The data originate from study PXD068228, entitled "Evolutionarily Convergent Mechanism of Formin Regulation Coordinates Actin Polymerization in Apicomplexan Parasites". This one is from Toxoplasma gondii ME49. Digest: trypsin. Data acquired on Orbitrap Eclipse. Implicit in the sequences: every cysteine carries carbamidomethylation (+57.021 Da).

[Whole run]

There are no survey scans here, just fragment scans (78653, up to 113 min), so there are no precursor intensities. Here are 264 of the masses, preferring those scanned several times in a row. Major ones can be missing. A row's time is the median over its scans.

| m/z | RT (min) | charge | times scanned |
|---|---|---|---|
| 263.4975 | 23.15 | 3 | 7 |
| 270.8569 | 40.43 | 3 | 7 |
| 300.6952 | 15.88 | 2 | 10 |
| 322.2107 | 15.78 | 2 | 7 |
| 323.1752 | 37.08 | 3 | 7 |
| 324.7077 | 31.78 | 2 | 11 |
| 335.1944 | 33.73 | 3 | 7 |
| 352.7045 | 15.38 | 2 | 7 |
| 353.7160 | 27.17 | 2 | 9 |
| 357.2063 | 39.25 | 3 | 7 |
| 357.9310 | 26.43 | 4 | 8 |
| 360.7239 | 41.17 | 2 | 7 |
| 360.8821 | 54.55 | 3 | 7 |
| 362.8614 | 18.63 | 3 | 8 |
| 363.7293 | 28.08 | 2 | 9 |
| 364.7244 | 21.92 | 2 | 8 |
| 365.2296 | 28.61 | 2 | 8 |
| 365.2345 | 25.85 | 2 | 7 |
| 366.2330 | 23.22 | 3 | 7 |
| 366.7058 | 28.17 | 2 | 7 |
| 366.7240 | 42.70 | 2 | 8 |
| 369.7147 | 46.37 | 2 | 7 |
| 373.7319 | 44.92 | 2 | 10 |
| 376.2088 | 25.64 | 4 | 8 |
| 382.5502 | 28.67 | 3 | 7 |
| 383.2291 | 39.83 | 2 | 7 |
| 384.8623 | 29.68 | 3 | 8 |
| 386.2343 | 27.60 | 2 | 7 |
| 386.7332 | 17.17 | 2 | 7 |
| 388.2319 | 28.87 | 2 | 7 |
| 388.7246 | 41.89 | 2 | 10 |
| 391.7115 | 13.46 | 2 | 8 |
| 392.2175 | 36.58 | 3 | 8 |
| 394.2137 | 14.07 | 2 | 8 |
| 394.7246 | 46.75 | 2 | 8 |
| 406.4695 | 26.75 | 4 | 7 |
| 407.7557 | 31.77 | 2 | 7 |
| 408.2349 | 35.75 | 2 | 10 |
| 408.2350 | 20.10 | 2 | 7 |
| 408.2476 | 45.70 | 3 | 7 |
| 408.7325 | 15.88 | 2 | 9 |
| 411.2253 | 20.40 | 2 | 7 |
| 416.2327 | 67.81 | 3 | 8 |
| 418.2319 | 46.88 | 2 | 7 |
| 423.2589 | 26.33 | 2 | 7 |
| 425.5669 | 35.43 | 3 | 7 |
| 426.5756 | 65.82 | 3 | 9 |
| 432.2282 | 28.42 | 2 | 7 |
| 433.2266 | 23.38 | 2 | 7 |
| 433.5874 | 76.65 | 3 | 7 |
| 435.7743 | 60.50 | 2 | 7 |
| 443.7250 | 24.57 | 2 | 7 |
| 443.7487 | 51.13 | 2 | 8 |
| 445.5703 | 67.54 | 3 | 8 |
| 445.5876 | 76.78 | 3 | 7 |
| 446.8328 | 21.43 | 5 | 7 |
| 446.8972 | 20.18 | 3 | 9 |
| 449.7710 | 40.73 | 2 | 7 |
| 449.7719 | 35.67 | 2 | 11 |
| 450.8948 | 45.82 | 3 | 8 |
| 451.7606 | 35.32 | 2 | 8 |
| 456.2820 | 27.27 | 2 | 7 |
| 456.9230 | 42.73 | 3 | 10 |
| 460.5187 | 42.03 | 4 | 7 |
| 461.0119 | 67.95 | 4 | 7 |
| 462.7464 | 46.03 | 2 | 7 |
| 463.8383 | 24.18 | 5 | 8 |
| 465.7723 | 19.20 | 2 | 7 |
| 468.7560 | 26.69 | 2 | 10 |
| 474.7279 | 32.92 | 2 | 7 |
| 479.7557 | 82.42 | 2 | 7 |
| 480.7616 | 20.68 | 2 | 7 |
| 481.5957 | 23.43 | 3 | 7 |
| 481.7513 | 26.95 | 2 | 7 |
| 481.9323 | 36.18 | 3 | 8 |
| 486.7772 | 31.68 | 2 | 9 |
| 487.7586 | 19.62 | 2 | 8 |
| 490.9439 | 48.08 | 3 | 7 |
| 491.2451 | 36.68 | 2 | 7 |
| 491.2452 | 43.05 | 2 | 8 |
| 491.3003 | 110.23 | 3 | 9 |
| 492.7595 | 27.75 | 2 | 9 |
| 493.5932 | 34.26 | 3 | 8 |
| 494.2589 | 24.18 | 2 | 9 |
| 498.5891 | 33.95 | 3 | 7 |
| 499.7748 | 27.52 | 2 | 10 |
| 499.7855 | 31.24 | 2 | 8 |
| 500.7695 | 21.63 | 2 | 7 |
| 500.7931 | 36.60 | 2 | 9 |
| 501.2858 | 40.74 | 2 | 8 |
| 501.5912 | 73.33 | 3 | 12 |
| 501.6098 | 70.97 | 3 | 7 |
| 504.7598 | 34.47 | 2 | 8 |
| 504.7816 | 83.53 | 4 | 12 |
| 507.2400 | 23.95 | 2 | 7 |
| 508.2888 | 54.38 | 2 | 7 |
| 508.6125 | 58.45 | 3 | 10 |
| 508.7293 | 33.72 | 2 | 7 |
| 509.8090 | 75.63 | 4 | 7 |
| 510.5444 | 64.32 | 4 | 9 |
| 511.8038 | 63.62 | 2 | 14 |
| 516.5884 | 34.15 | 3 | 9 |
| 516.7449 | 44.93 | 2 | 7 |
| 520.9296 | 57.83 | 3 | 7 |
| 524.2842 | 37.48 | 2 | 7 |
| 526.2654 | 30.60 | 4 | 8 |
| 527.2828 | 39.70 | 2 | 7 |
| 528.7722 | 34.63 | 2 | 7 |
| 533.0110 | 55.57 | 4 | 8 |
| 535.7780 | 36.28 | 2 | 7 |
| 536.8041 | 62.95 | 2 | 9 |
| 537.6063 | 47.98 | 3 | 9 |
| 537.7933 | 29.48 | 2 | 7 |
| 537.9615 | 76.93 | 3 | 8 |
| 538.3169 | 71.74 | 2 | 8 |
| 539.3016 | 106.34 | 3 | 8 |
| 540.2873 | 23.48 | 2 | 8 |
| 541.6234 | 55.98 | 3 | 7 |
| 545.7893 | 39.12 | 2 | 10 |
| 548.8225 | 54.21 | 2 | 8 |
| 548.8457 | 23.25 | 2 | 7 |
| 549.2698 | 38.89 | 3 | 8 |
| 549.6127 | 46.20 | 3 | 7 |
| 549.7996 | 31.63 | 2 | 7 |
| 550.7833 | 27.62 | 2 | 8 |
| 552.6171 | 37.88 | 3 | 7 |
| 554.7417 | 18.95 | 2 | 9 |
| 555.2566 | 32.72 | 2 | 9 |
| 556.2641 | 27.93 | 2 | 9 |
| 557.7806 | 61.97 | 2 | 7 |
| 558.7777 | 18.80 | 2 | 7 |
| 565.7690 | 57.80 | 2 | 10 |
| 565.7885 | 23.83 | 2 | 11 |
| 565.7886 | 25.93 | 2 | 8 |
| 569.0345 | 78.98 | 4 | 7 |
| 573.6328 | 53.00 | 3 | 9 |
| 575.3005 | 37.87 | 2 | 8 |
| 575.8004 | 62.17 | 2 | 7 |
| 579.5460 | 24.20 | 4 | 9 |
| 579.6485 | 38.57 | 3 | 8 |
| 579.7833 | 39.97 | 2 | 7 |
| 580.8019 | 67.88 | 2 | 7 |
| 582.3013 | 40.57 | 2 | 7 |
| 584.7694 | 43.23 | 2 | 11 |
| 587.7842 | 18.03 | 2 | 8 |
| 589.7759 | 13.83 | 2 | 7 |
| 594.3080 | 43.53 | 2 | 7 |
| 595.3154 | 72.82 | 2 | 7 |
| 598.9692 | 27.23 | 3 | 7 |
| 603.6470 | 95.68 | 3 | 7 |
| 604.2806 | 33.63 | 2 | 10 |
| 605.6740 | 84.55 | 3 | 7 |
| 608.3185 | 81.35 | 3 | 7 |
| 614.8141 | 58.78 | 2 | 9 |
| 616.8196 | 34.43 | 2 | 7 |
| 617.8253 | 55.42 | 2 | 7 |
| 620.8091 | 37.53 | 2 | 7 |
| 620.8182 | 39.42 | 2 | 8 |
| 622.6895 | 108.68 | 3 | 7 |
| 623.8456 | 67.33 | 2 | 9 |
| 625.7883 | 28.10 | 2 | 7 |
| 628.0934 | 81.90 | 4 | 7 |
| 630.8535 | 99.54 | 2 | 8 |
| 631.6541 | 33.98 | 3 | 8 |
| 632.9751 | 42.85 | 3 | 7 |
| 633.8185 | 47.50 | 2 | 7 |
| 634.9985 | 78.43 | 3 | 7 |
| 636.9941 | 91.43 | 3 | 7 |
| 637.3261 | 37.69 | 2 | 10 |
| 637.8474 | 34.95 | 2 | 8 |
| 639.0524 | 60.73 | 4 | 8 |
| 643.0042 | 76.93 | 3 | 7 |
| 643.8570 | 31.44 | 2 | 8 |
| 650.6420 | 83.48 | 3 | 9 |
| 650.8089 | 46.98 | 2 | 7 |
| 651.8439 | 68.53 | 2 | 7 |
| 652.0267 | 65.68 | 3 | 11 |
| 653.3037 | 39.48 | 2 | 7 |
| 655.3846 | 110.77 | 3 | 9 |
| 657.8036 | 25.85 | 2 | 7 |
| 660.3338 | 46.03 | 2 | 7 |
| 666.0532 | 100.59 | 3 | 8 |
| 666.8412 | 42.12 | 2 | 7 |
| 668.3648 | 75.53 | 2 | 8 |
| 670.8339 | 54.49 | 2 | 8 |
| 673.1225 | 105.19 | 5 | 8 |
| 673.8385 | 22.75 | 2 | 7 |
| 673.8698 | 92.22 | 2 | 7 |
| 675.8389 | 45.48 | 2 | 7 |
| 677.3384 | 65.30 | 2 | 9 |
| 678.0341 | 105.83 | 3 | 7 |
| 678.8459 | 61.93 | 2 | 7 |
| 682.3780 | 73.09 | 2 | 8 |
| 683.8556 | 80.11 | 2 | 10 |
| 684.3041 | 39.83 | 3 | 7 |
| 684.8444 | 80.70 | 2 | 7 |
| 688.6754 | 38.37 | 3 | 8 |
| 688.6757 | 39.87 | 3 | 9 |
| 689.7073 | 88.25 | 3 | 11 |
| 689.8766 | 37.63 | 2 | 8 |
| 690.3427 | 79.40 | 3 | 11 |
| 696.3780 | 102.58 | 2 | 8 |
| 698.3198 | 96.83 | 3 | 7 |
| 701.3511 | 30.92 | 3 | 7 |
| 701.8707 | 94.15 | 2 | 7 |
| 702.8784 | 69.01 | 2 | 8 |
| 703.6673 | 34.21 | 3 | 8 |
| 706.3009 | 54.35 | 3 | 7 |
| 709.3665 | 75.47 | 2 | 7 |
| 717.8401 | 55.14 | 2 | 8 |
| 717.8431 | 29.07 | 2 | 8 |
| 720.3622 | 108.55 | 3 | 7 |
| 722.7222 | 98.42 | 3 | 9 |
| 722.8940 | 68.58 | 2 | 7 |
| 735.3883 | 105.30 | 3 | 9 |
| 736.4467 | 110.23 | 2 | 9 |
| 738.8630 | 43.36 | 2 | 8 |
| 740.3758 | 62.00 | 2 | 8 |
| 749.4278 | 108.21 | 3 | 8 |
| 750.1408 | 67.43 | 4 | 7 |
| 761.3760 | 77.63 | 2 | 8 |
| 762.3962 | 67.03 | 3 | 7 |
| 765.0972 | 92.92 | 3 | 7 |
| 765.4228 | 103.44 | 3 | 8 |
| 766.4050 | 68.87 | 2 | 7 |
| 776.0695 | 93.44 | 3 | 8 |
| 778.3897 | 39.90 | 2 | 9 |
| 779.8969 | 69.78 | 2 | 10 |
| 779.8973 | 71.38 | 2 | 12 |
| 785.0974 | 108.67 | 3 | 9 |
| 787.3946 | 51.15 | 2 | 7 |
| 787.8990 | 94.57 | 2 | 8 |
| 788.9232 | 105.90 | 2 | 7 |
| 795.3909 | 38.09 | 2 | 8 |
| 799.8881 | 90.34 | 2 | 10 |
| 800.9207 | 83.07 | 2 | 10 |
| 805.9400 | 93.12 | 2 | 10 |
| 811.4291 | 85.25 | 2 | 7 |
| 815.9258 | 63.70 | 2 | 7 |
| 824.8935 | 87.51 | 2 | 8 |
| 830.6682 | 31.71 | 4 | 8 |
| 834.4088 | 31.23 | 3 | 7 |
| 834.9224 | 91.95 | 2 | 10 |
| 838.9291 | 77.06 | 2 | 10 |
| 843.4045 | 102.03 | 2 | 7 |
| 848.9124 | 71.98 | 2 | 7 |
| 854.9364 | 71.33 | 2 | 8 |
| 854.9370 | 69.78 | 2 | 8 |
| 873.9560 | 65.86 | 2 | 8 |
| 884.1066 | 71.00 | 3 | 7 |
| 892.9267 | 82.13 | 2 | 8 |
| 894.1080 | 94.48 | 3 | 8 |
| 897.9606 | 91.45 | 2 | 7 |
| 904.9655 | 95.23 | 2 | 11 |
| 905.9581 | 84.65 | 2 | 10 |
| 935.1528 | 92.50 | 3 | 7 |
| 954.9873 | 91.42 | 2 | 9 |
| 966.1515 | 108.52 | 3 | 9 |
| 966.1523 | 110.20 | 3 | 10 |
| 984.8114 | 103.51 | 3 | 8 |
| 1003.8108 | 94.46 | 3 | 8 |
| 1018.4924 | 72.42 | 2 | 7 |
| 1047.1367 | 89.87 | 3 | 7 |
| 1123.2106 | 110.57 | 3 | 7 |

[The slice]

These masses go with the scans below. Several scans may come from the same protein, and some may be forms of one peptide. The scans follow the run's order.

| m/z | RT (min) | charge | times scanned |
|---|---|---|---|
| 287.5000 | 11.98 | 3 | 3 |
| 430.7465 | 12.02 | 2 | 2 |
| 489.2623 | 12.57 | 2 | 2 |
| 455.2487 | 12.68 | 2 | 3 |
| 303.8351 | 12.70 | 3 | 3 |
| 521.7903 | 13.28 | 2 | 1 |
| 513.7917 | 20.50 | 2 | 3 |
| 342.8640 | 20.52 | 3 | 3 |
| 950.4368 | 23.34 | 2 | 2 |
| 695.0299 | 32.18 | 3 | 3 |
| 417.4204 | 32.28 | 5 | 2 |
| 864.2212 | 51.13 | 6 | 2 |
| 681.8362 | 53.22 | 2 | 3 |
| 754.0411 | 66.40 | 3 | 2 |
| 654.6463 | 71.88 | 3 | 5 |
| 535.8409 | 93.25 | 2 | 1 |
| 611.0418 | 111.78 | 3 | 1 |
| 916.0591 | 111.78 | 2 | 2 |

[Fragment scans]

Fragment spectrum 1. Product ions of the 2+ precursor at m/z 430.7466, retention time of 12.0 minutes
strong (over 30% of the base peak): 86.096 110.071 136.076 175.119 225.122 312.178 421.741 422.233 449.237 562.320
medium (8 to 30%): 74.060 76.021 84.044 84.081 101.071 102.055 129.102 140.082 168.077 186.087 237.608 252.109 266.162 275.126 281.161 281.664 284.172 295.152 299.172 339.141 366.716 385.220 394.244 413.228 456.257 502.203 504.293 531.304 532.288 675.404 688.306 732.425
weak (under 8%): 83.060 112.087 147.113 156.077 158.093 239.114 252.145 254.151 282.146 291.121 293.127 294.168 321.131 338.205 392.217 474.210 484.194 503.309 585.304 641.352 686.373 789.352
Annotated peaks: 175.12 (y1) | 312.18 (y2) | 449.24 (y3) | 562.32 (y4) | 281.66 (y4^2) | 675.40 (y5) | 338.21 (y5^2) | 732.43 (y6) | 366.72 (y6^2) | 186.09 (b2) | 299.17 (b3) | 686.37 (b6) | 294.17 (y2-H2O) | 295.15 (y2-NH3) | 168.08 (b2-H2O) | 281.16 (b3-H2O) | 282.15 (b3-NH3) | 394.24 (b4-H2O) | 531.30 (b5-H2O) | 532.29 (b5-NH3) | 101.07 (a1) | 158.09 (a2) | 421.74 (precursor-H2O^2) | 422.23 (precursor-NH3^2) | 275.13 (int(HH)) | 84.04 (imm(Q-NH3)) | 86.10 (imm(L/I)) | 110.07 (imm(H)) | 112.09 (imm(R-NH3))
Proposed peptides:
#1 QGLLHHR (prob. 99%)
Protein: non-specific serine/threonine protein kinase (ROP24, S8F7P3)

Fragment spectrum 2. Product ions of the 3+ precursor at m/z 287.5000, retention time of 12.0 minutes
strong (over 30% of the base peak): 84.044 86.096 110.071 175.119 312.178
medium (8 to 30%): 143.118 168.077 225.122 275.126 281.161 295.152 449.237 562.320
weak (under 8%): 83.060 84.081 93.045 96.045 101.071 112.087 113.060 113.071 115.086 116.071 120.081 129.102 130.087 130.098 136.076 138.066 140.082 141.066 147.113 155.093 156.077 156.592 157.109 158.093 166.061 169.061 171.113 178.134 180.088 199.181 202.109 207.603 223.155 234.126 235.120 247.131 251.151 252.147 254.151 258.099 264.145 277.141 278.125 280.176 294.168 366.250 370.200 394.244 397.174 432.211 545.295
The same neutral mass as scan 1, in a different charge state and at about the same time. The peaks in common include that scan's y1, y2, y3 and y4.
Annotated peaks: 175.12 (y1) | 312.18 (y2) | 156.59 (y2^2) | 449.24 (y3) | 225.12 (y3^2) | 562.32 (y4) | 157.11 (y1-H2O) | 294.17 (y2-H2O) | 295.15 (y2-NH3) | 432.21 (y3-NH3) | 545.30 (y4-NH3) | 168.08 (b2-H2O) | 169.06 (b2-NH3) | 281.16 (b3-H2O) | 394.24 (b4-H2O) | 101.07 (a1) | 158.09 (a2) | 143.12 (int(GL-CO)) | 171.11 (int(GL)) | 223.16 (int(LH-CO)) | 247.13 (int(HH-CO)) | 251.15 (int(LH)) | 275.13 (int(HH)) | 84.04 (imm(Q-NH3)) | 86.10 (imm(L/I)) | 110.07 (imm(H)) | 112.09 (imm(R-NH3))
Proposed peptides:
#1 QGLLHHR (prob. 90%)
Protein: non-specific serine/threonine protein kinase (ROP24, S8F7P3)

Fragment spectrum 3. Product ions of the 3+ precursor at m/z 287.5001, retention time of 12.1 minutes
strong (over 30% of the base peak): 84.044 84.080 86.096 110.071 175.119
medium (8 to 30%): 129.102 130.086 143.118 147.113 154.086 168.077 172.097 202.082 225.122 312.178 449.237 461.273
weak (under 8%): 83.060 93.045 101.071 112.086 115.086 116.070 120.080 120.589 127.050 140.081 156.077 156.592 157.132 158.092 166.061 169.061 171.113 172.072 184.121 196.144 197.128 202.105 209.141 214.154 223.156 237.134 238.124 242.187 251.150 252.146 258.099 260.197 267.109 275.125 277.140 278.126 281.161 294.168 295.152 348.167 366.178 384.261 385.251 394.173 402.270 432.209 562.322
The same neutral mass as scan 1, in a different charge state and at about the same time. The peaks in common include scan 1's y1, y2, y3 and y4.
Annotated peaks: 175.12 (y1) | 312.18 (y2) | 156.59 (y2^2) | 449.24 (y3) | 225.12 (y3^2) | 562.32 (y4) | 294.17 (y2-H2O) | 295.15 (y2-NH3) | 432.21 (y3-NH3) | 168.08 (b2-H2O) | 169.06 (b2-NH3) | 281.16 (b3-H2O) | 101.07 (a1) | 158.09 (a2) | 143.12 (int(GL-CO)) | 171.11 (int(GL)) | 223.16 (int(LH-CO)) | 251.15 (int(LH)) | 275.13 (int(HH)) | 84.04 (imm(Q-NH3)) | 86.10 (imm(L/I)) | 110.07 (imm(H)) | 112.09 (imm(R-NH3))
Proposed peptides:
#1 QGLLHHR (prob. 85%)
#2 other (prob. 15%)
Protein: non-specific serine/threonine protein kinase (ROP24, S8F7P3)

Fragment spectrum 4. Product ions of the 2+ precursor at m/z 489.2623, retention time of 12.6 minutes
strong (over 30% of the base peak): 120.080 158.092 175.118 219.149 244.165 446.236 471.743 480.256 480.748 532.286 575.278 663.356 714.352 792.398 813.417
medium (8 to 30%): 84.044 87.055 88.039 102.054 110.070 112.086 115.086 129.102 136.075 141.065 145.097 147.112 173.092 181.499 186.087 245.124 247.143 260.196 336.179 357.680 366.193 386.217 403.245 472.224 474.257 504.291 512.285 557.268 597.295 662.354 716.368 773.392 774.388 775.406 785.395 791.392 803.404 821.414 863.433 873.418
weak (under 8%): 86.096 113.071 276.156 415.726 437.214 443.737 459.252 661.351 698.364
Annotated peaks: 175.12 (y1) | 446.24 (y4) | 575.28 (y5) | 366.19 (y6^2) | 415.73 (y7^2) | 247.14 (b2) | 403.25 (b3) | 532.29 (b4) | 716.37 (b6) | 803.40 (b7) | 158.09 (y1-NH3) | 245.12 (y2-NH3) | 557.27 (y5-H2O) | 714.35 (y6-NH3) | 357.68 (y6-NH3^2) | 813.42 (y7-NH3) | 386.22 (b3-NH3) | 698.36 (b6-H2O) | 785.40 (b7-H2O) | 219.15 (a2) | 504.29 (a4) | 775.41 (a7) | 480.26 (precursor-H2O^2) | 480.75 (precursor-NH3^2) | 84.04 (imm(E-H2O)) | 102.05 (imm(E)) | 112.09 (imm(R-NH3)) | 120.08 (imm(F))
Proposed peptides:
#1 FVREPSSR (prob. 99%)
Protein: non-specific serine/threonine protein kinase (ROP24, S8F7P3)

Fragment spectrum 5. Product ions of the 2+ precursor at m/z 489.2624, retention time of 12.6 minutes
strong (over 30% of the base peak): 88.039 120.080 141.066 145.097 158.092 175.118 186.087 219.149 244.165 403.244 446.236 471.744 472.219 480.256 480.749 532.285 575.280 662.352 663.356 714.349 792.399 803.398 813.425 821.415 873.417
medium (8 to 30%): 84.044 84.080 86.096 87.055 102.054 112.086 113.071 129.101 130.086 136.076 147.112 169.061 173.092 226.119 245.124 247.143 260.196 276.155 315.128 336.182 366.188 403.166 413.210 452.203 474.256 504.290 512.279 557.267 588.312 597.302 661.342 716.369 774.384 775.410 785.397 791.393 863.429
The same precursor as scan 4 and at about the same time. Recurring here: scan 4's b3, b4, b6, b7, y1, y4, y5 and y6^2.
Annotated peaks: 175.12 (y1) | 446.24 (y4) | 575.28 (y5) | 366.19 (y6^2) | 247.14 (b2) | 403.24 (b3) | 532.29 (b4) | 716.37 (b6) | 803.40 (b7) | 158.09 (y1-NH3) | 245.12 (y2-NH3) | 557.27 (y5-H2O) | 714.35 (y6-NH3) | 813.43 (y7-NH3) | 785.40 (b7-H2O) | 219.15 (a2) | 504.29 (a4) | 775.41 (a7) | 480.26 (precursor-H2O^2) | 480.75 (precursor-NH3^2) | 84.04 (imm(E-H2O)) | 102.05 (imm(E)) | 112.09 (imm(R-NH3)) | 120.08 (imm(F))
Proposed peptides:
#1 FVREPSSR (prob. 99%)
Protein: non-specific serine/threonine protein kinase (ROP24, S8F7P3)

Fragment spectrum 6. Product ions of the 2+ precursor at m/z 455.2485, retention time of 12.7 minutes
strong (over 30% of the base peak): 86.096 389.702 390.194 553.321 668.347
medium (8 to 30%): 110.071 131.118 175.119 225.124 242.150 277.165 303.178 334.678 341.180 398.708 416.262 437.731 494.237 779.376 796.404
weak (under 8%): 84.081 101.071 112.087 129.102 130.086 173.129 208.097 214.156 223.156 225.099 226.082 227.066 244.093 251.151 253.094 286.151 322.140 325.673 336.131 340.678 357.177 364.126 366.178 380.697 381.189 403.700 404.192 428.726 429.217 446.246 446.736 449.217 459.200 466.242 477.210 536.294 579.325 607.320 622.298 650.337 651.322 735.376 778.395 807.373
Annotated peaks: 175.12 (y1) | 303.18 (y2) | 416.26 (y3) | 553.32 (y4) | 277.17 (y4^2) | 668.35 (y5) | 334.68 (y5^2) | 796.40 (y6) | 398.71 (y6^2) | 242.15 (b2) | 357.18 (b3) | 494.24 (b4) | 607.32 (b5) | 735.38 (b6) | 286.15 (y2-NH3) | 536.29 (y4-NH3) | 650.34 (y5-H2O) | 651.32 (y5-NH3) | 325.67 (y5-H2O^2) | 778.40 (y6-H2O) | 779.38 (y6-NH3) | 389.70 (y6-H2O^2) | 390.19 (y6-NH3^2) | 225.12 (b2-NH3) | 477.21 (b4-NH3) | 214.16 (a2) | 466.24 (a4) | 579.33 (a5) | 446.25 (precursor-H2O^2) | 446.74 (precursor-NH3^2) | 223.16 (int(HI-CO)) | 225.10 (int(DH-CO)) | 244.09 (int(QD)) | 251.15 (int(HI)) | 253.09 (int(DH)) | 366.18 (int(DHI)) | 86.10 (imm(L/I)) | 101.07 (imm(Q)) | 110.07 (imm(H)) | 112.09 (imm(R-NH3))
Proposed peptides:
#1 LQDHIQR (prob. 99%)
Protein: non-specific serine/threonine protein kinase (ROP24, S8F7P3)

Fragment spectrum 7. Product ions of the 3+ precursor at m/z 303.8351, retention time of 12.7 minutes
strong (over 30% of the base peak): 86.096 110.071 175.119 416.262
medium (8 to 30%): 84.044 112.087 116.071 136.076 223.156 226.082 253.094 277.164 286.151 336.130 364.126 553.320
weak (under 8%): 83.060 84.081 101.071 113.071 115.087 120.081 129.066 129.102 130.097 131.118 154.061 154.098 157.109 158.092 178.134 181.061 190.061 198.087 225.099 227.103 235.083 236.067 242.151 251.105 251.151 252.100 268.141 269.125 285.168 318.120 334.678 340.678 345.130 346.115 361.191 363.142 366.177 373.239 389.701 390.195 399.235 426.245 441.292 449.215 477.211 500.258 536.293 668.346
The same neutral mass as scan 6, at another charge and at about the same time. Recurring here: that scan's b2, y1, y3, y4, y4^2, y5 and y5^2.
Annotated peaks: 175.12 (y1) | 416.26 (y3) | 553.32 (y4) | 277.16 (y4^2) | 668.35 (y5) | 334.68 (y5^2) | 242.15 (b2) | 157.11 (y1-H2O) | 158.09 (y1-NH3) | 285.17 (y2-H2O) | 286.15 (y2-NH3) | 399.24 (y3-NH3) | 536.29 (y4-NH3) | 389.70 (y6-H2O^2) | 390.20 (y6-NH3^2) | 477.21 (b4-NH3) | 223.16 (int(HI-CO)) | 225.10 (int(DH-CO)) | 251.15 (int(HI)) | 253.09 (int(DH)) | 366.18 (int(DHI)) | 84.04 (imm(Q-NH3)) | 86.10 (imm(L/I)) | 101.07 (imm(Q)) | 110.07 (imm(H)) | 112.09 (imm(R-NH3))
Proposed peptides:
#1 LQDHIQR (prob. 90%)
Protein: non-specific serine/threonine protein kinase (ROP24, S8F7P3)

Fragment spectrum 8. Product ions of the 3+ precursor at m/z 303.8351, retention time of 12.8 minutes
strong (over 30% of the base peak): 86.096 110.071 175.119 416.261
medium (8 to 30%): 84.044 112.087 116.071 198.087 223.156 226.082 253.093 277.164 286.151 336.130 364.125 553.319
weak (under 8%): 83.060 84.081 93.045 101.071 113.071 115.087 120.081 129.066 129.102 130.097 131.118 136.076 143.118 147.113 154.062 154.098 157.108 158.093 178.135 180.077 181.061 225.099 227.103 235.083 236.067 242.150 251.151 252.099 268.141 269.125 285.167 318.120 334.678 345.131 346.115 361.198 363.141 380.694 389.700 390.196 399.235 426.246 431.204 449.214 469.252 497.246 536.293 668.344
Same precursor as scan 7 and at about the same time. Shared peaks include scan 7's b2, y1, y3, y4, y4^2, y5 and y5^2.
Annotated peaks: 175.12 (y1) | 416.26 (y3) | 553.32 (y4) | 277.16 (y4^2) | 668.34 (y5) | 334.68 (y5^2) | 242.15 (b2) | 157.11 (y1-H2O) | 158.09 (y1-NH3) | 285.17 (y2-H2O) | 286.15 (y2-NH3) | 399.24 (y3-NH3) | 536.29 (y4-NH3) | 389.70 (y6-H2O^2) | 390.20 (y6-NH3^2) | 223.16 (int(HI-CO)) | 225.10 (int(DH-CO)) | 251.15 (int(HI)) | 253.09 (int(DH)) | 84.04 (imm(Q-NH3)) | 86.10 (imm(L/I)) | 101.07 (imm(Q)) | 110.07 (imm(H)) | 112.09 (imm(R-NH3))
Proposed peptides:
#1 LQDHIQR (prob. 90%)
Protein: non-specific serine/threonine protein kinase (ROP24, S8F7P3)

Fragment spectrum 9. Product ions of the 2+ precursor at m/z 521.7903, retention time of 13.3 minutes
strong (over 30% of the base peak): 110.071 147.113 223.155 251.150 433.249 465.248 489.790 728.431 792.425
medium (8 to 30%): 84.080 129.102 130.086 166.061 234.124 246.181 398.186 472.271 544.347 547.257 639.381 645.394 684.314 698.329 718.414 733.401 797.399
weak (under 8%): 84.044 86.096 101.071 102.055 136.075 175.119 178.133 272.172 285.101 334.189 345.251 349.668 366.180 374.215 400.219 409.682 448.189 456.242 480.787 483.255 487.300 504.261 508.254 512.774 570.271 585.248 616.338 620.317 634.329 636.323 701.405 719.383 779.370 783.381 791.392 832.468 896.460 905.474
Annotated peaks: 147.11 (y1) | 246.18 (y2) | 345.25 (y3) | 544.35 (y5) | 645.39 (y6) | 792.43 (y7) | 465.25 (y8^2) | 251.15 (b2) | 398.19 (b3) | 570.27 (b5) | 698.33 (b6) | 349.67 (b6^2) | 797.40 (b7) | 896.46 (b8) | 129.10 (y1-H2O) | 130.09 (y1-NH3) | 728.43 (y7-CH4SO) | 433.25 (y8-CH4SO^2) | 456.24 (y8-H2O^2) | 334.19 (b3-CH4SO) | 634.33 (b6-CH4SO) | 733.40 (b7-CH4SO) | 832.47 (b8-CH4SO) | 223.16 (a2) | 489.79 (precursor-CH4SO^2) | 285.10 (int(HM[+15.9949])) | 400.22 (int(TAQV)) | 448.19 (int(M[+15.9949]TAQ)) | 84.04 (imm(Q-NH3)) | 84.08 (imm(K-NH3)) | 86.10 (imm(L/I)) | 101.07 (imm(Q)) | 110.07 (imm(H))
Proposed peptides:
#1 LHM[+15.9949]TAQVVK (prob. 99%)
Protein: non-specific serine/threonine protein kinase (ROP24, S8F7P3)

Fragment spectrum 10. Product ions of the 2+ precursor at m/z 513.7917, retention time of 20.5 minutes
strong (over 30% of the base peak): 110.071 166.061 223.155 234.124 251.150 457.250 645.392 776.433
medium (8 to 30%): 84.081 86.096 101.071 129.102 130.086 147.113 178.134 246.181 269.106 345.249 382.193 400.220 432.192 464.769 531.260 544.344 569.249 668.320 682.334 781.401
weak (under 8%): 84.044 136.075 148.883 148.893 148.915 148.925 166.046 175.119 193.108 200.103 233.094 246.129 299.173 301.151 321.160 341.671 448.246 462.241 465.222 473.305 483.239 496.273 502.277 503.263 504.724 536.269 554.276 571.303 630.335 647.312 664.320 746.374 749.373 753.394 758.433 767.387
Relative to scan 9, this peptide measures about 16.00 Da lighter. Recurring here: that scan's b2, y1, y2, y3, y5 and y6. Shifted by that mass, divided by the ion's charge: scan 9's b3 to 382.19, b5 to 554.28, b6 to 682.33, b6^2 to 341.67, b7 to 781.40.
Annotated peaks: 147.11 (y1) | 246.18 (y2) | 345.25 (y3) | 473.31 (y4) | 544.34 (y5) | 645.39 (y6) | 776.43 (y7) | 457.25 (y8^2) | 251.15 (b2) | 382.19 (b3) | 483.24 (b4) | 554.28 (b5) | 682.33 (b6) | 341.67 (b6^2) | 781.40 (b7) | 129.10 (y1-H2O) | 130.09 (y1-NH3) | 448.25 (y8-H2O^2) | 536.27 (b5-H2O) | 664.32 (b6-H2O) | 223.16 (a2) | 200.10 (int(AQ)) | 233.09 (int(MT)) | 269.11 (int(HM)) | 299.17 (int(AQV)) | 301.15 (int(TAQ)) | 400.22 (int(TAQV)) | 432.19 (int(MTAQ)) | 84.04 (imm(Q-NH3)) | 84.08 (imm(K-NH3)) | 86.10 (imm(L/I)) | 101.07 (imm(Q)) | 110.07 (imm(H))
Proposed peptides:
#1 LHMTAQVVK (prob. 99%)
Protein: non-specific serine/threonine protein kinase (ROP24, S8F7P3)

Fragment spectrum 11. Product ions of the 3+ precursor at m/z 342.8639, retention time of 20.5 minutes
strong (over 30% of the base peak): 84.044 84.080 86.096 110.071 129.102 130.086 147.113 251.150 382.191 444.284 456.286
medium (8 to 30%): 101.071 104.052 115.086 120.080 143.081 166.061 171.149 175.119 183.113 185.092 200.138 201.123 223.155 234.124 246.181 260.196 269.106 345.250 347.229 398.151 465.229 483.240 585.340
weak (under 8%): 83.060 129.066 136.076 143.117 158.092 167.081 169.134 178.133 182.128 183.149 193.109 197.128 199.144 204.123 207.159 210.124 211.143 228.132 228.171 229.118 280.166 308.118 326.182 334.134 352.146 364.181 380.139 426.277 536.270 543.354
The same neutral mass as scan 10, at another charge and at about the same time. Shared peaks include that scan's b2, b3, b4, y1, y2 and y3.
Annotated peaks: 147.11 (y1) | 246.18 (y2) | 345.25 (y3) | 251.15 (b2) | 382.19 (b3) | 483.24 (b4) | 129.10 (y1-H2O) | 130.09 (y1-NH3) | 228.17 (y2-H2O) | 456.29 (y4-NH3) | 364.18 (b3-H2O) | 465.23 (b4-H2O) | 536.27 (b5-H2O) | 223.16 (a2) | 171.15 (int(VV-CO)) | 199.14 (int(VV)) | 269.11 (int(HM)) | 84.04 (imm(Q-NH3)) | 84.08 (imm(K-NH3)) | 86.10 (imm(L/I)) | 101.07 (imm(Q)) | 104.05 (imm(M)) | 110.07 (imm(H))
Proposed peptides:
#1 LHMTAQVVK (prob. 99%)
Protein: non-specific serine/threonine protein kinase (ROP24, S8F7P3)

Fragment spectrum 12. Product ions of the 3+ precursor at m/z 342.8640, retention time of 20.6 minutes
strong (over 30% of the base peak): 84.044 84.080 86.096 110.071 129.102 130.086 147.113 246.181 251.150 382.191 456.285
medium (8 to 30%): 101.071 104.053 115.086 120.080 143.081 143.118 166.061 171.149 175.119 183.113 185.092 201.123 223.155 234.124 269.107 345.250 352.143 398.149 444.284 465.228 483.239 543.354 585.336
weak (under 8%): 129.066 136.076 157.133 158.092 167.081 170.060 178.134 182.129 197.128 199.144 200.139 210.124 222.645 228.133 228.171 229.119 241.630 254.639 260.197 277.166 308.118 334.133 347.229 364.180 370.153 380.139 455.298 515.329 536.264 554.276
Same precursor as scan 11 and at about the same time. Recurring here: that scan's b2, b3, b4, y1, y2 and y3.
Annotated peaks: 147.11 (y1) | 246.18 (y2) | 345.25 (y3) | 251.15 (b2) | 382.19 (b3) | 483.24 (b4) | 554.28 (b5) | 129.10 (y1-H2O) | 130.09 (y1-NH3) | 228.17 (y2-H2O) | 455.30 (y4-H2O) | 456.29 (y4-NH3) | 364.18 (b3-H2O) | 465.23 (b4-H2O) | 536.26 (b5-H2O) | 223.16 (a2) | 171.15 (int(VV-CO)) | 199.14 (int(VV)) | 200.14 (int(QV-CO)) | 228.13 (int(QV)) | 269.11 (int(HM)) | 352.14 (int(HMT-H2O)) | 370.15 (int(HMT)) | 84.04 (imm(Q-NH3)) | 84.08 (imm(K-NH3)) | 86.10 (imm(L/I)) | 101.07 (imm(Q)) | 104.05 (imm(M)) | 110.07 (imm(H))
Proposed peptides:
#1 LHMTAQVVK (prob. 99%)
Protein: non-specific serine/threonine protein kinase (ROP24, S8F7P3)

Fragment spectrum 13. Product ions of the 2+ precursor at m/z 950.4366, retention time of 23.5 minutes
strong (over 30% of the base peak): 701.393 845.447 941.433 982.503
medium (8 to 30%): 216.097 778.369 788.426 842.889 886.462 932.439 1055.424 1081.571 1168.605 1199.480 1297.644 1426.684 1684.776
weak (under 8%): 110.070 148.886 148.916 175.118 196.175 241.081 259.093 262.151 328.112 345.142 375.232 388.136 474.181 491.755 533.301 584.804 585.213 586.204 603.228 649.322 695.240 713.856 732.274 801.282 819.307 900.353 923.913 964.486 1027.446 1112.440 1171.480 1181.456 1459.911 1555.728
Annotated peaks: 175.12 (y1) | 262.15 (y2) | 375.23 (y3) | 533.30 (y5) | 701.39 (y7) | 788.43 (y8) | 845.45 (y9) | 982.50 (y10) | 491.76 (y10^2) | 1081.57 (y11) | 1168.61 (y12) | 584.80 (y12^2) | 1297.64 (y13) | 649.32 (y13^2) | 1426.68 (y14) | 713.86 (y14^2) | 1555.73 (y15) | 778.37 (y15^2) | 1684.78 (y16) | 842.89 (y16^2) | 216.10 (b2) | 345.14 (b3) | 474.18 (b4) | 603.23 (b5) | 732.27 (b6) | 819.31 (b7) | 1055.42 (b9) | 1112.44 (b10) | 1199.48 (b11) | 964.49 (y10-H2O) | 328.11 (b3-NH3) | 585.21 (b5-H2O) | 586.20 (b5-NH3) | 801.28 (b7-H2O) | 900.35 (b8-H2O) | 1181.46 (b11-H2O) | 1171.48 (a11) | 941.43 (precursor-H2O^2) | 241.08 (int(EE-H2O)) | 259.09 (int(EE)) | 388.14 (int(EEE)) | 110.07 (imm(H))
Proposed peptides:
#1 SQEEEESVHGSPAGTLSR (prob. 99%)
Protein: non-specific serine/threonine protein kinase (ROP24, S8F7P3)

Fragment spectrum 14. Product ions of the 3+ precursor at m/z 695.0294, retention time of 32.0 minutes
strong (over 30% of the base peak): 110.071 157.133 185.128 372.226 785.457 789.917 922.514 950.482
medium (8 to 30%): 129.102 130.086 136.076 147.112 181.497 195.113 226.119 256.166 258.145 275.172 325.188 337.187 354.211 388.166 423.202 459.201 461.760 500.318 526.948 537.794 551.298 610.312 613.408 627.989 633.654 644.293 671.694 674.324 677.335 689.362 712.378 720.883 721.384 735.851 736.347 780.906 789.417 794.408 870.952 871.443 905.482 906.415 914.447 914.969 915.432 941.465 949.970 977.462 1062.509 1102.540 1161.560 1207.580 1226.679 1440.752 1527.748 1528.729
Annotated peaks: 147.11 (y1) | 275.17 (y2) | 372.23 (y3) | 500.32 (y4) | 613.41 (y5) | 785.46 (y7) | 922.51 (y8) | 461.76 (y8^2) | 1440.75 (y13) | 720.88 (y13^2) | 789.42 (y14^2) | 870.95 (y15^2) | 914.45 (y16^2) | 949.97 (y17^2) | 633.65 (y17^3) | 185.13 (b2) | 256.17 (b3) | 915.43 (b9) | 1062.51 (b10) | 1161.56 (b11) | 735.85 (b14^2) | 129.10 (y1-H2O) | 130.09 (y1-NH3) | 258.15 (y2-NH3) | 354.21 (y3-H2O) | 905.48 (y8-NH3) | 712.38 (y13-NH3^2) | 780.91 (y14-NH3^2) | 941.47 (y17-NH3^2) | 325.19 (b4-H2O) | 157.13 (a2) | 689.36 (precursor-NH3^3) | 226.12 (int(PQ)) | 423.20 (int(HGDL)) | 459.20 (int(ASYH)) | 110.07 (imm(H)) | 136.08 (imm(Y)) | 721.38 (y13^2 isotope) | 736.35 (b14^2 isotope) | 789.92 (y14^2 isotope)
Proposed peptides:
#1 ALASYHSQGFVHGDLKPQK (prob. 99%)
Protein: non-specific serine/threonine protein kinase (ROP24, S8F7P3)

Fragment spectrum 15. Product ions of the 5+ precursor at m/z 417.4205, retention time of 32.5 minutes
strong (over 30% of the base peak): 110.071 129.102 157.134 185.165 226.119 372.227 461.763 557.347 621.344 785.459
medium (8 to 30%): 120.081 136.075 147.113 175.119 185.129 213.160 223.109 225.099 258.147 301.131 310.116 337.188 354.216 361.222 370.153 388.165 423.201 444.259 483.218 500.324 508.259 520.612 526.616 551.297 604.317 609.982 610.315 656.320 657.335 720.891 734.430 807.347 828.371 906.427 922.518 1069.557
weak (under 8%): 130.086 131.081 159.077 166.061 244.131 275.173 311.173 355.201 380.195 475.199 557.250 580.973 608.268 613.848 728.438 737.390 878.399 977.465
Same neutral mass as scan 14, at another charge and at about the same time. Shared peaks include that scan's y1, y2, y3, y4, y7, y8, y8^2 and y13^2.
Annotated peaks: 147.11 (y1) | 275.17 (y2) | 372.23 (y3) | 500.32 (y4) | 728.44 (y6) | 785.46 (y7) | 922.52 (y8) | 461.76 (y8^2) | 720.89 (y13^2) | 526.62 (y14^3) | 580.97 (y15^3) | 609.98 (y16^3) | 185.13 (b2) | 129.10 (y1-H2O) | 130.09 (y1-NH3) | 258.15 (y2-NH3) | 354.22 (y3-H2O) | 355.20 (y3-NH3) | 157.13 (a2) | 131.08 (int(AS-CO)) | 159.08 (int(AS)) | 225.10 (int(HS)) | 226.12 (int(PQ)) | 301.13 (int(YH)) | 310.12 (int(HGD)) | 370.15 (int(SYH-H2O)) | 388.17 (int(SYH)) | 423.20 (int(HGDL)) | 475.20 (int(SYHS)) | 110.07 (imm(H)) | 120.08 (imm(F)) | 136.08 (imm(Y)) | 610.32 (y16^3 isotope)
Proposed peptides:
#1 ALASYHSQGFVHGDLKPQK (prob. 99%)
Protein: non-specific serine/threonine protein kinase (ROP24, S8F7P3)

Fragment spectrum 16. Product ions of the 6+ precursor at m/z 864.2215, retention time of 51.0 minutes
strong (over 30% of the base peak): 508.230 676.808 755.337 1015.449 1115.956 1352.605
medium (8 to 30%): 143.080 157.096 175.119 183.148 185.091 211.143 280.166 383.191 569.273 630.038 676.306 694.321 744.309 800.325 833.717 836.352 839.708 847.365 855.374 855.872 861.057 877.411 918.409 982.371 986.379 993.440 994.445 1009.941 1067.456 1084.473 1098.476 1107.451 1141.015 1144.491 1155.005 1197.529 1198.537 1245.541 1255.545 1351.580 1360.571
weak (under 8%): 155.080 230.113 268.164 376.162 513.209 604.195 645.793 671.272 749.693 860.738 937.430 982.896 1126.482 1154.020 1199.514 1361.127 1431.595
Annotated peaks: nothing assigned
Proposed peptides: unknown

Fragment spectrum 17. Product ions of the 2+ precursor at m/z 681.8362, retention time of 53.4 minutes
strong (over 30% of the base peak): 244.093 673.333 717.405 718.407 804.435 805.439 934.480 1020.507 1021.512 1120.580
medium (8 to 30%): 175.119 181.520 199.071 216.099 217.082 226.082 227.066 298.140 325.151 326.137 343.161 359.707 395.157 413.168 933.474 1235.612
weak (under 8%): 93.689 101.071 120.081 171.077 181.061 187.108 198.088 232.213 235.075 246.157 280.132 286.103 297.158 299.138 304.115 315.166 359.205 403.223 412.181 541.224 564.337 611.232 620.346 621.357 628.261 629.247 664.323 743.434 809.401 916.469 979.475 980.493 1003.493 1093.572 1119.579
Annotated peaks: 175.12 (y1) | 246.16 (y2) | 620.35 (y6) | 717.41 (y7) | 359.21 (y7^2) | 804.44 (y8) | 933.47 (y9) | 1020.51 (y10) | 1119.58 (y11) | 244.09 (b2) | 343.16 (b3) | 1003.49 (y10-NH3) | 226.08 (b2-H2O) | 227.07 (b2-NH3) | 325.15 (b3-H2O) | 326.14 (b3-NH3) | 412.18 (b4-H2O) | 413.17 (b4-NH3) | 541.22 (b5-H2O) | 628.26 (b6-H2O) | 629.25 (b6-NH3) | 101.07 (a1) | 216.10 (a2) | 315.17 (a3) | 187.11 (int(VS)) | 199.07 (int(SE-H2O)) | 217.08 (int(SE)) | 286.10 (int(SES-H2O)) | 304.12 (int(SES)) | 120.08 (imm(F))
Proposed peptides:
#1 QDVSESPGGFLAR (prob. 99%)
Protein: non-specific serine/threonine protein kinase (ROP24, S8F7P3)

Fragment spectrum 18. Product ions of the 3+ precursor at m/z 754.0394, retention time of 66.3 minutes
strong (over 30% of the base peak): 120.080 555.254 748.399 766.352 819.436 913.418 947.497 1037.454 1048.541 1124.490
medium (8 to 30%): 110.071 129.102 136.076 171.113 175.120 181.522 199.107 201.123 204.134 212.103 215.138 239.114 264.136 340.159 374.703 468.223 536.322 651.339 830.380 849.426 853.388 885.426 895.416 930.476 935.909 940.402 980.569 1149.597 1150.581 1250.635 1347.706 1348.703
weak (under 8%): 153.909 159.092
Annotated peaks: 175.12 (y1) | 536.32 (y4) | 651.34 (y5) | 748.40 (y6) | 374.70 (y6^2) | 819.44 (y7) | 947.50 (y8) | 1048.54 (y9) | 1149.60 (y10) | 1250.64 (y11) | 1347.71 (y12) | 239.11 (b2) | 340.16 (b3) | 468.22 (b4) | 555.25 (b5) | 766.35 (b7) | 913.42 (b8) | 930.48 (y8-NH3) | 895.42 (b8-H2O) | 885.43 (a8) | 171.11 (int(PT-CO)) | 199.11 (int(PT)) | 212.10 (int(PN)) | 110.07 (imm(H)) | 120.08 (imm(F)) | 1348.70 (y12 isotope)
Proposed peptides:
#1 HTTQSPNFPTTTQAPDTFLR (prob. 99%)
Protein: Uncharacterized protein (TGME49_214800, S8EZE3)

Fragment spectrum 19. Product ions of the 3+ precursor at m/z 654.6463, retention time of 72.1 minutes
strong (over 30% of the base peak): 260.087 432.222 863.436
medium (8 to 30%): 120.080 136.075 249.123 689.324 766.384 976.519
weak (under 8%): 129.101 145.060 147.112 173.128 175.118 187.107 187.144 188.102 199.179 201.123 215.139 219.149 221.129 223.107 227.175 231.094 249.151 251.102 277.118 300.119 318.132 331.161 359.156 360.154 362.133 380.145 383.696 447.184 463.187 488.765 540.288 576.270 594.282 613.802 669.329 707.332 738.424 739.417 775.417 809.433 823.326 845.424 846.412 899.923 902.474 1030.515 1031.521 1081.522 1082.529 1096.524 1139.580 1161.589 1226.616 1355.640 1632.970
Annotated peaks: 175.12 (y1) | 540.29 (y4) | 669.33 (y5) | 766.38 (y6) | 383.70 (y6^2) | 863.44 (y7) | 432.22 (y7^2) | 976.52 (y8) | 488.77 (y8^2) | 1139.58 (y9) | 1226.62 (y10) | 145.06 (b2) | 260.09 (b3) | 359.16 (b4) | 845.42 (y7-H2O) | 846.41 (y7-NH3) | 331.16 (a4) | 221.13 (int(FT-CO)) | 223.11 (int(SY-CO)) | 249.12 (int(FT)) | 251.10 (int(SY)) | 362.13 (int(ESY-H2O)) | 380.15 (int(ESY)) | 689.32 (int(PPEHLD)) | 120.08 (imm(F)) | 136.08 (imm(Y))
Proposed peptides:
#1 SGDVFTESYLPPEHLDR (prob. 99%)
Protein: non-specific serine/threonine protein kinase (ROP24, S8F7P3)

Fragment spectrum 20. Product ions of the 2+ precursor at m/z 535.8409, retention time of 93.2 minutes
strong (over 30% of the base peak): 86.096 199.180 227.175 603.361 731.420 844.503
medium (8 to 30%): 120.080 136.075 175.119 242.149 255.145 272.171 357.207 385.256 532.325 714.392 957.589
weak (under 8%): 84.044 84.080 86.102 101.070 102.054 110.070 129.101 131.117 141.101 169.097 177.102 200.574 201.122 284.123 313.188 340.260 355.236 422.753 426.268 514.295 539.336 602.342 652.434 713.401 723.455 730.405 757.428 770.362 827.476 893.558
Annotated peaks: 175.12 (y1) | 272.17 (y2) | 385.26 (y3) | 532.33 (y4) | 603.36 (y5) | 731.42 (y6) | 844.50 (y7) | 422.75 (y7^2) | 957.59 (y8) | 227.18 (b2) | 340.26 (b3) | 255.15 (y2-NH3) | 714.39 (y6-NH3) | 827.48 (y7-NH3) | 199.18 (a2) | 242.15 (int(LQ)) | 313.19 (int(LQA)) | 355.24 (int(LLQ)) | 426.27 (int(LLQA)) | 84.04 (imm(Q-NH3)) | 86.10 (imm(L/I)) | 101.07 (imm(Q)) | 120.08 (imm(F))
Proposed peptides:
#1 LLLQAFLPR (prob. 99%)
Protein: Uncharacterized protein (TGME49_214800, S8EZE3)

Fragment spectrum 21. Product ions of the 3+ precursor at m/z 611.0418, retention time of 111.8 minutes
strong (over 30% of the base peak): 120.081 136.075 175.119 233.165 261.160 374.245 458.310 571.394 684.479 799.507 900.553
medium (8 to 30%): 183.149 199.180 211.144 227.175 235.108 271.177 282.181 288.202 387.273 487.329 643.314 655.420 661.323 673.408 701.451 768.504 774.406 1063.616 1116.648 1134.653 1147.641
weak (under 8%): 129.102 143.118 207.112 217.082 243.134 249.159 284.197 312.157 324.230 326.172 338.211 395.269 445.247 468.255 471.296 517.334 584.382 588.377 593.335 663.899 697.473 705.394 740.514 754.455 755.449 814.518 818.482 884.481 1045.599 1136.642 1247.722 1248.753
Annotated peaks: 175.12 (y1) | 288.20 (y2) | 387.27 (y3) | 458.31 (y4) | 571.39 (y5) | 684.48 (y6) | 799.51 (y7) | 900.55 (y8) | 1063.62 (y9) | 1134.65 (y10) | 261.16 (b2) | 374.25 (b3) | 487.33 (b4) | 584.38 (b5) | 697.47 (b6) | 768.50 (b7) | 1147.64 (b10) | 271.18 (y2-NH3) | 1045.60 (y9-H2O) | 1116.65 (y10-H2O) | 663.90 (y12-H2O^2) | 233.17 (a2) | 183.15 (int(LP-CO)) | 199.18 (int(LL-CO)) | 207.11 (int(AY-CO)) | 211.14 (int(LP)) | 217.08 (int(TD)) | 227.18 (int(LL)) | 235.11 (int(AY)) | 282.18 (int(PLA)) | 284.20 (int(LAV)) | 324.23 (int(LLP)) | 395.27 (int(LPLA)) | 445.25 (int(PLAY)) | 661.32 (int(PLAYTD)) | 120.08 (imm(F)) | 136.08 (imm(Y))
Proposed peptides:
#1 FLLLPLAYTDLLAVLR (prob. 99%)
Protein: non-specific serine/threonine protein kinase (ROP24, S8F7P3)

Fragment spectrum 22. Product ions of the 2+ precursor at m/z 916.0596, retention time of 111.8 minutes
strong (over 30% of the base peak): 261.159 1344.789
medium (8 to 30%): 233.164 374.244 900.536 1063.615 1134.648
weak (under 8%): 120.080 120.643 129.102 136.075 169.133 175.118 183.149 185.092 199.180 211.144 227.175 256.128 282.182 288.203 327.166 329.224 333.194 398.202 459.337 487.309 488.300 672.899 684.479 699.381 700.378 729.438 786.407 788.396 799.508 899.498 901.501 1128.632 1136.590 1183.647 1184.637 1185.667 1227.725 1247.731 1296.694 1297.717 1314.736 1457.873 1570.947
Same neutral mass as scan 21, at another charge and at about the same time. Shared peaks include that scan's b2, b3, y1, y2, y6, y7, y9 and y10.
Annotated peaks: 175.12 (y1) | 288.20 (y2) | 684.48 (y6) | 799.51 (y7) | 1063.62 (y9) | 1134.65 (y10) | 1247.73 (y11) | 1344.79 (y12) | 672.90 (y12^2) | 1457.87 (y13) | 729.44 (y13^2) | 1570.95 (y14) | 261.16 (b2) | 374.24 (b3) | 233.16 (a2) | 183.15 (int(LP-CO)) | 199.18 (int(LL-CO)) | 211.14 (int(LP)) | 227.18 (int(LL)) | 282.18 (int(PLA)) | 120.08 (imm(F)) | 136.08 (imm(Y))
Proposed peptides:
#1 FLLLPLAYTDLLAVLR (prob. 99%)
Protein: non-specific serine/threonine protein kinase (ROP24, S8F7P3)

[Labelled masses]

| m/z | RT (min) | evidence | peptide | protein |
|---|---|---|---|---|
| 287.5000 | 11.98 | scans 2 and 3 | QGLLHHR | ROP24 |
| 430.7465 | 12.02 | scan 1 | QGLLHHR | ROP24 |
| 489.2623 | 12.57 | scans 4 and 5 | FVREPSSR | ROP24 |
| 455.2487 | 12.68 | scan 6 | LQDHIQR | ROP24 |
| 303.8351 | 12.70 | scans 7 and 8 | LQDHIQR | ROP24 |
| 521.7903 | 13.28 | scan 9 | LHM[+15.9949]TAQVVK | ROP24 |
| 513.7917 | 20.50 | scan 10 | LHMTAQVVK | ROP24 |
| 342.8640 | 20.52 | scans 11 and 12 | LHMTAQVVK | ROP24 |
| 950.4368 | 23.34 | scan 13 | SQEEEESVHGSPAGTLSR | ROP24 |
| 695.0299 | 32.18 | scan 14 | ALASYHSQGFVHGDLKPQK | ROP24 |
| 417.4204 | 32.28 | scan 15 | ALASYHSQGFVHGDLKPQK | ROP24 |
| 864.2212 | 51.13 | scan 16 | unlabelled | - |
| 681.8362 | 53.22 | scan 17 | QDVSESPGGFLAR | ROP24 |
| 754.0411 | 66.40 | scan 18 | HTTQSPNFPTTTQAPDTFLR | Uncharacterized protein (S8EZE3) |
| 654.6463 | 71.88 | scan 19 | SGDVFTESYLPPEHLDR | ROP24 |
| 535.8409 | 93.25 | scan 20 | LLLQAFLPR | Uncharacterized protein (S8EZE3) |
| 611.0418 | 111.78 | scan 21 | FLLLPLAYTDLLAVLR | ROP24 |
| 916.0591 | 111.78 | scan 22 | FLLLPLAYTDLLAVLR | ROP24 |

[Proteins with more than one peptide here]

- Scans 1, 2, 3, 4, 5, 6, 7, 8, 9, 10, 11, 12, 13, 14, 15, 17, 19, 21 and 22: 9 peptides of non-specific serine/threonine protein kinase (ROP24, S8F7P3). These scans cover residues 254-260, 291-298, 305-320, 326-366, 391-407, 506-512 and 516-533 of its 535 residues.
- Scans 18 and 20: 2 peptides of Uncharacterized protein (TGME49_214800, S8EZE3). These scans cover residues 439-447 and 609-628 of its 759 residues.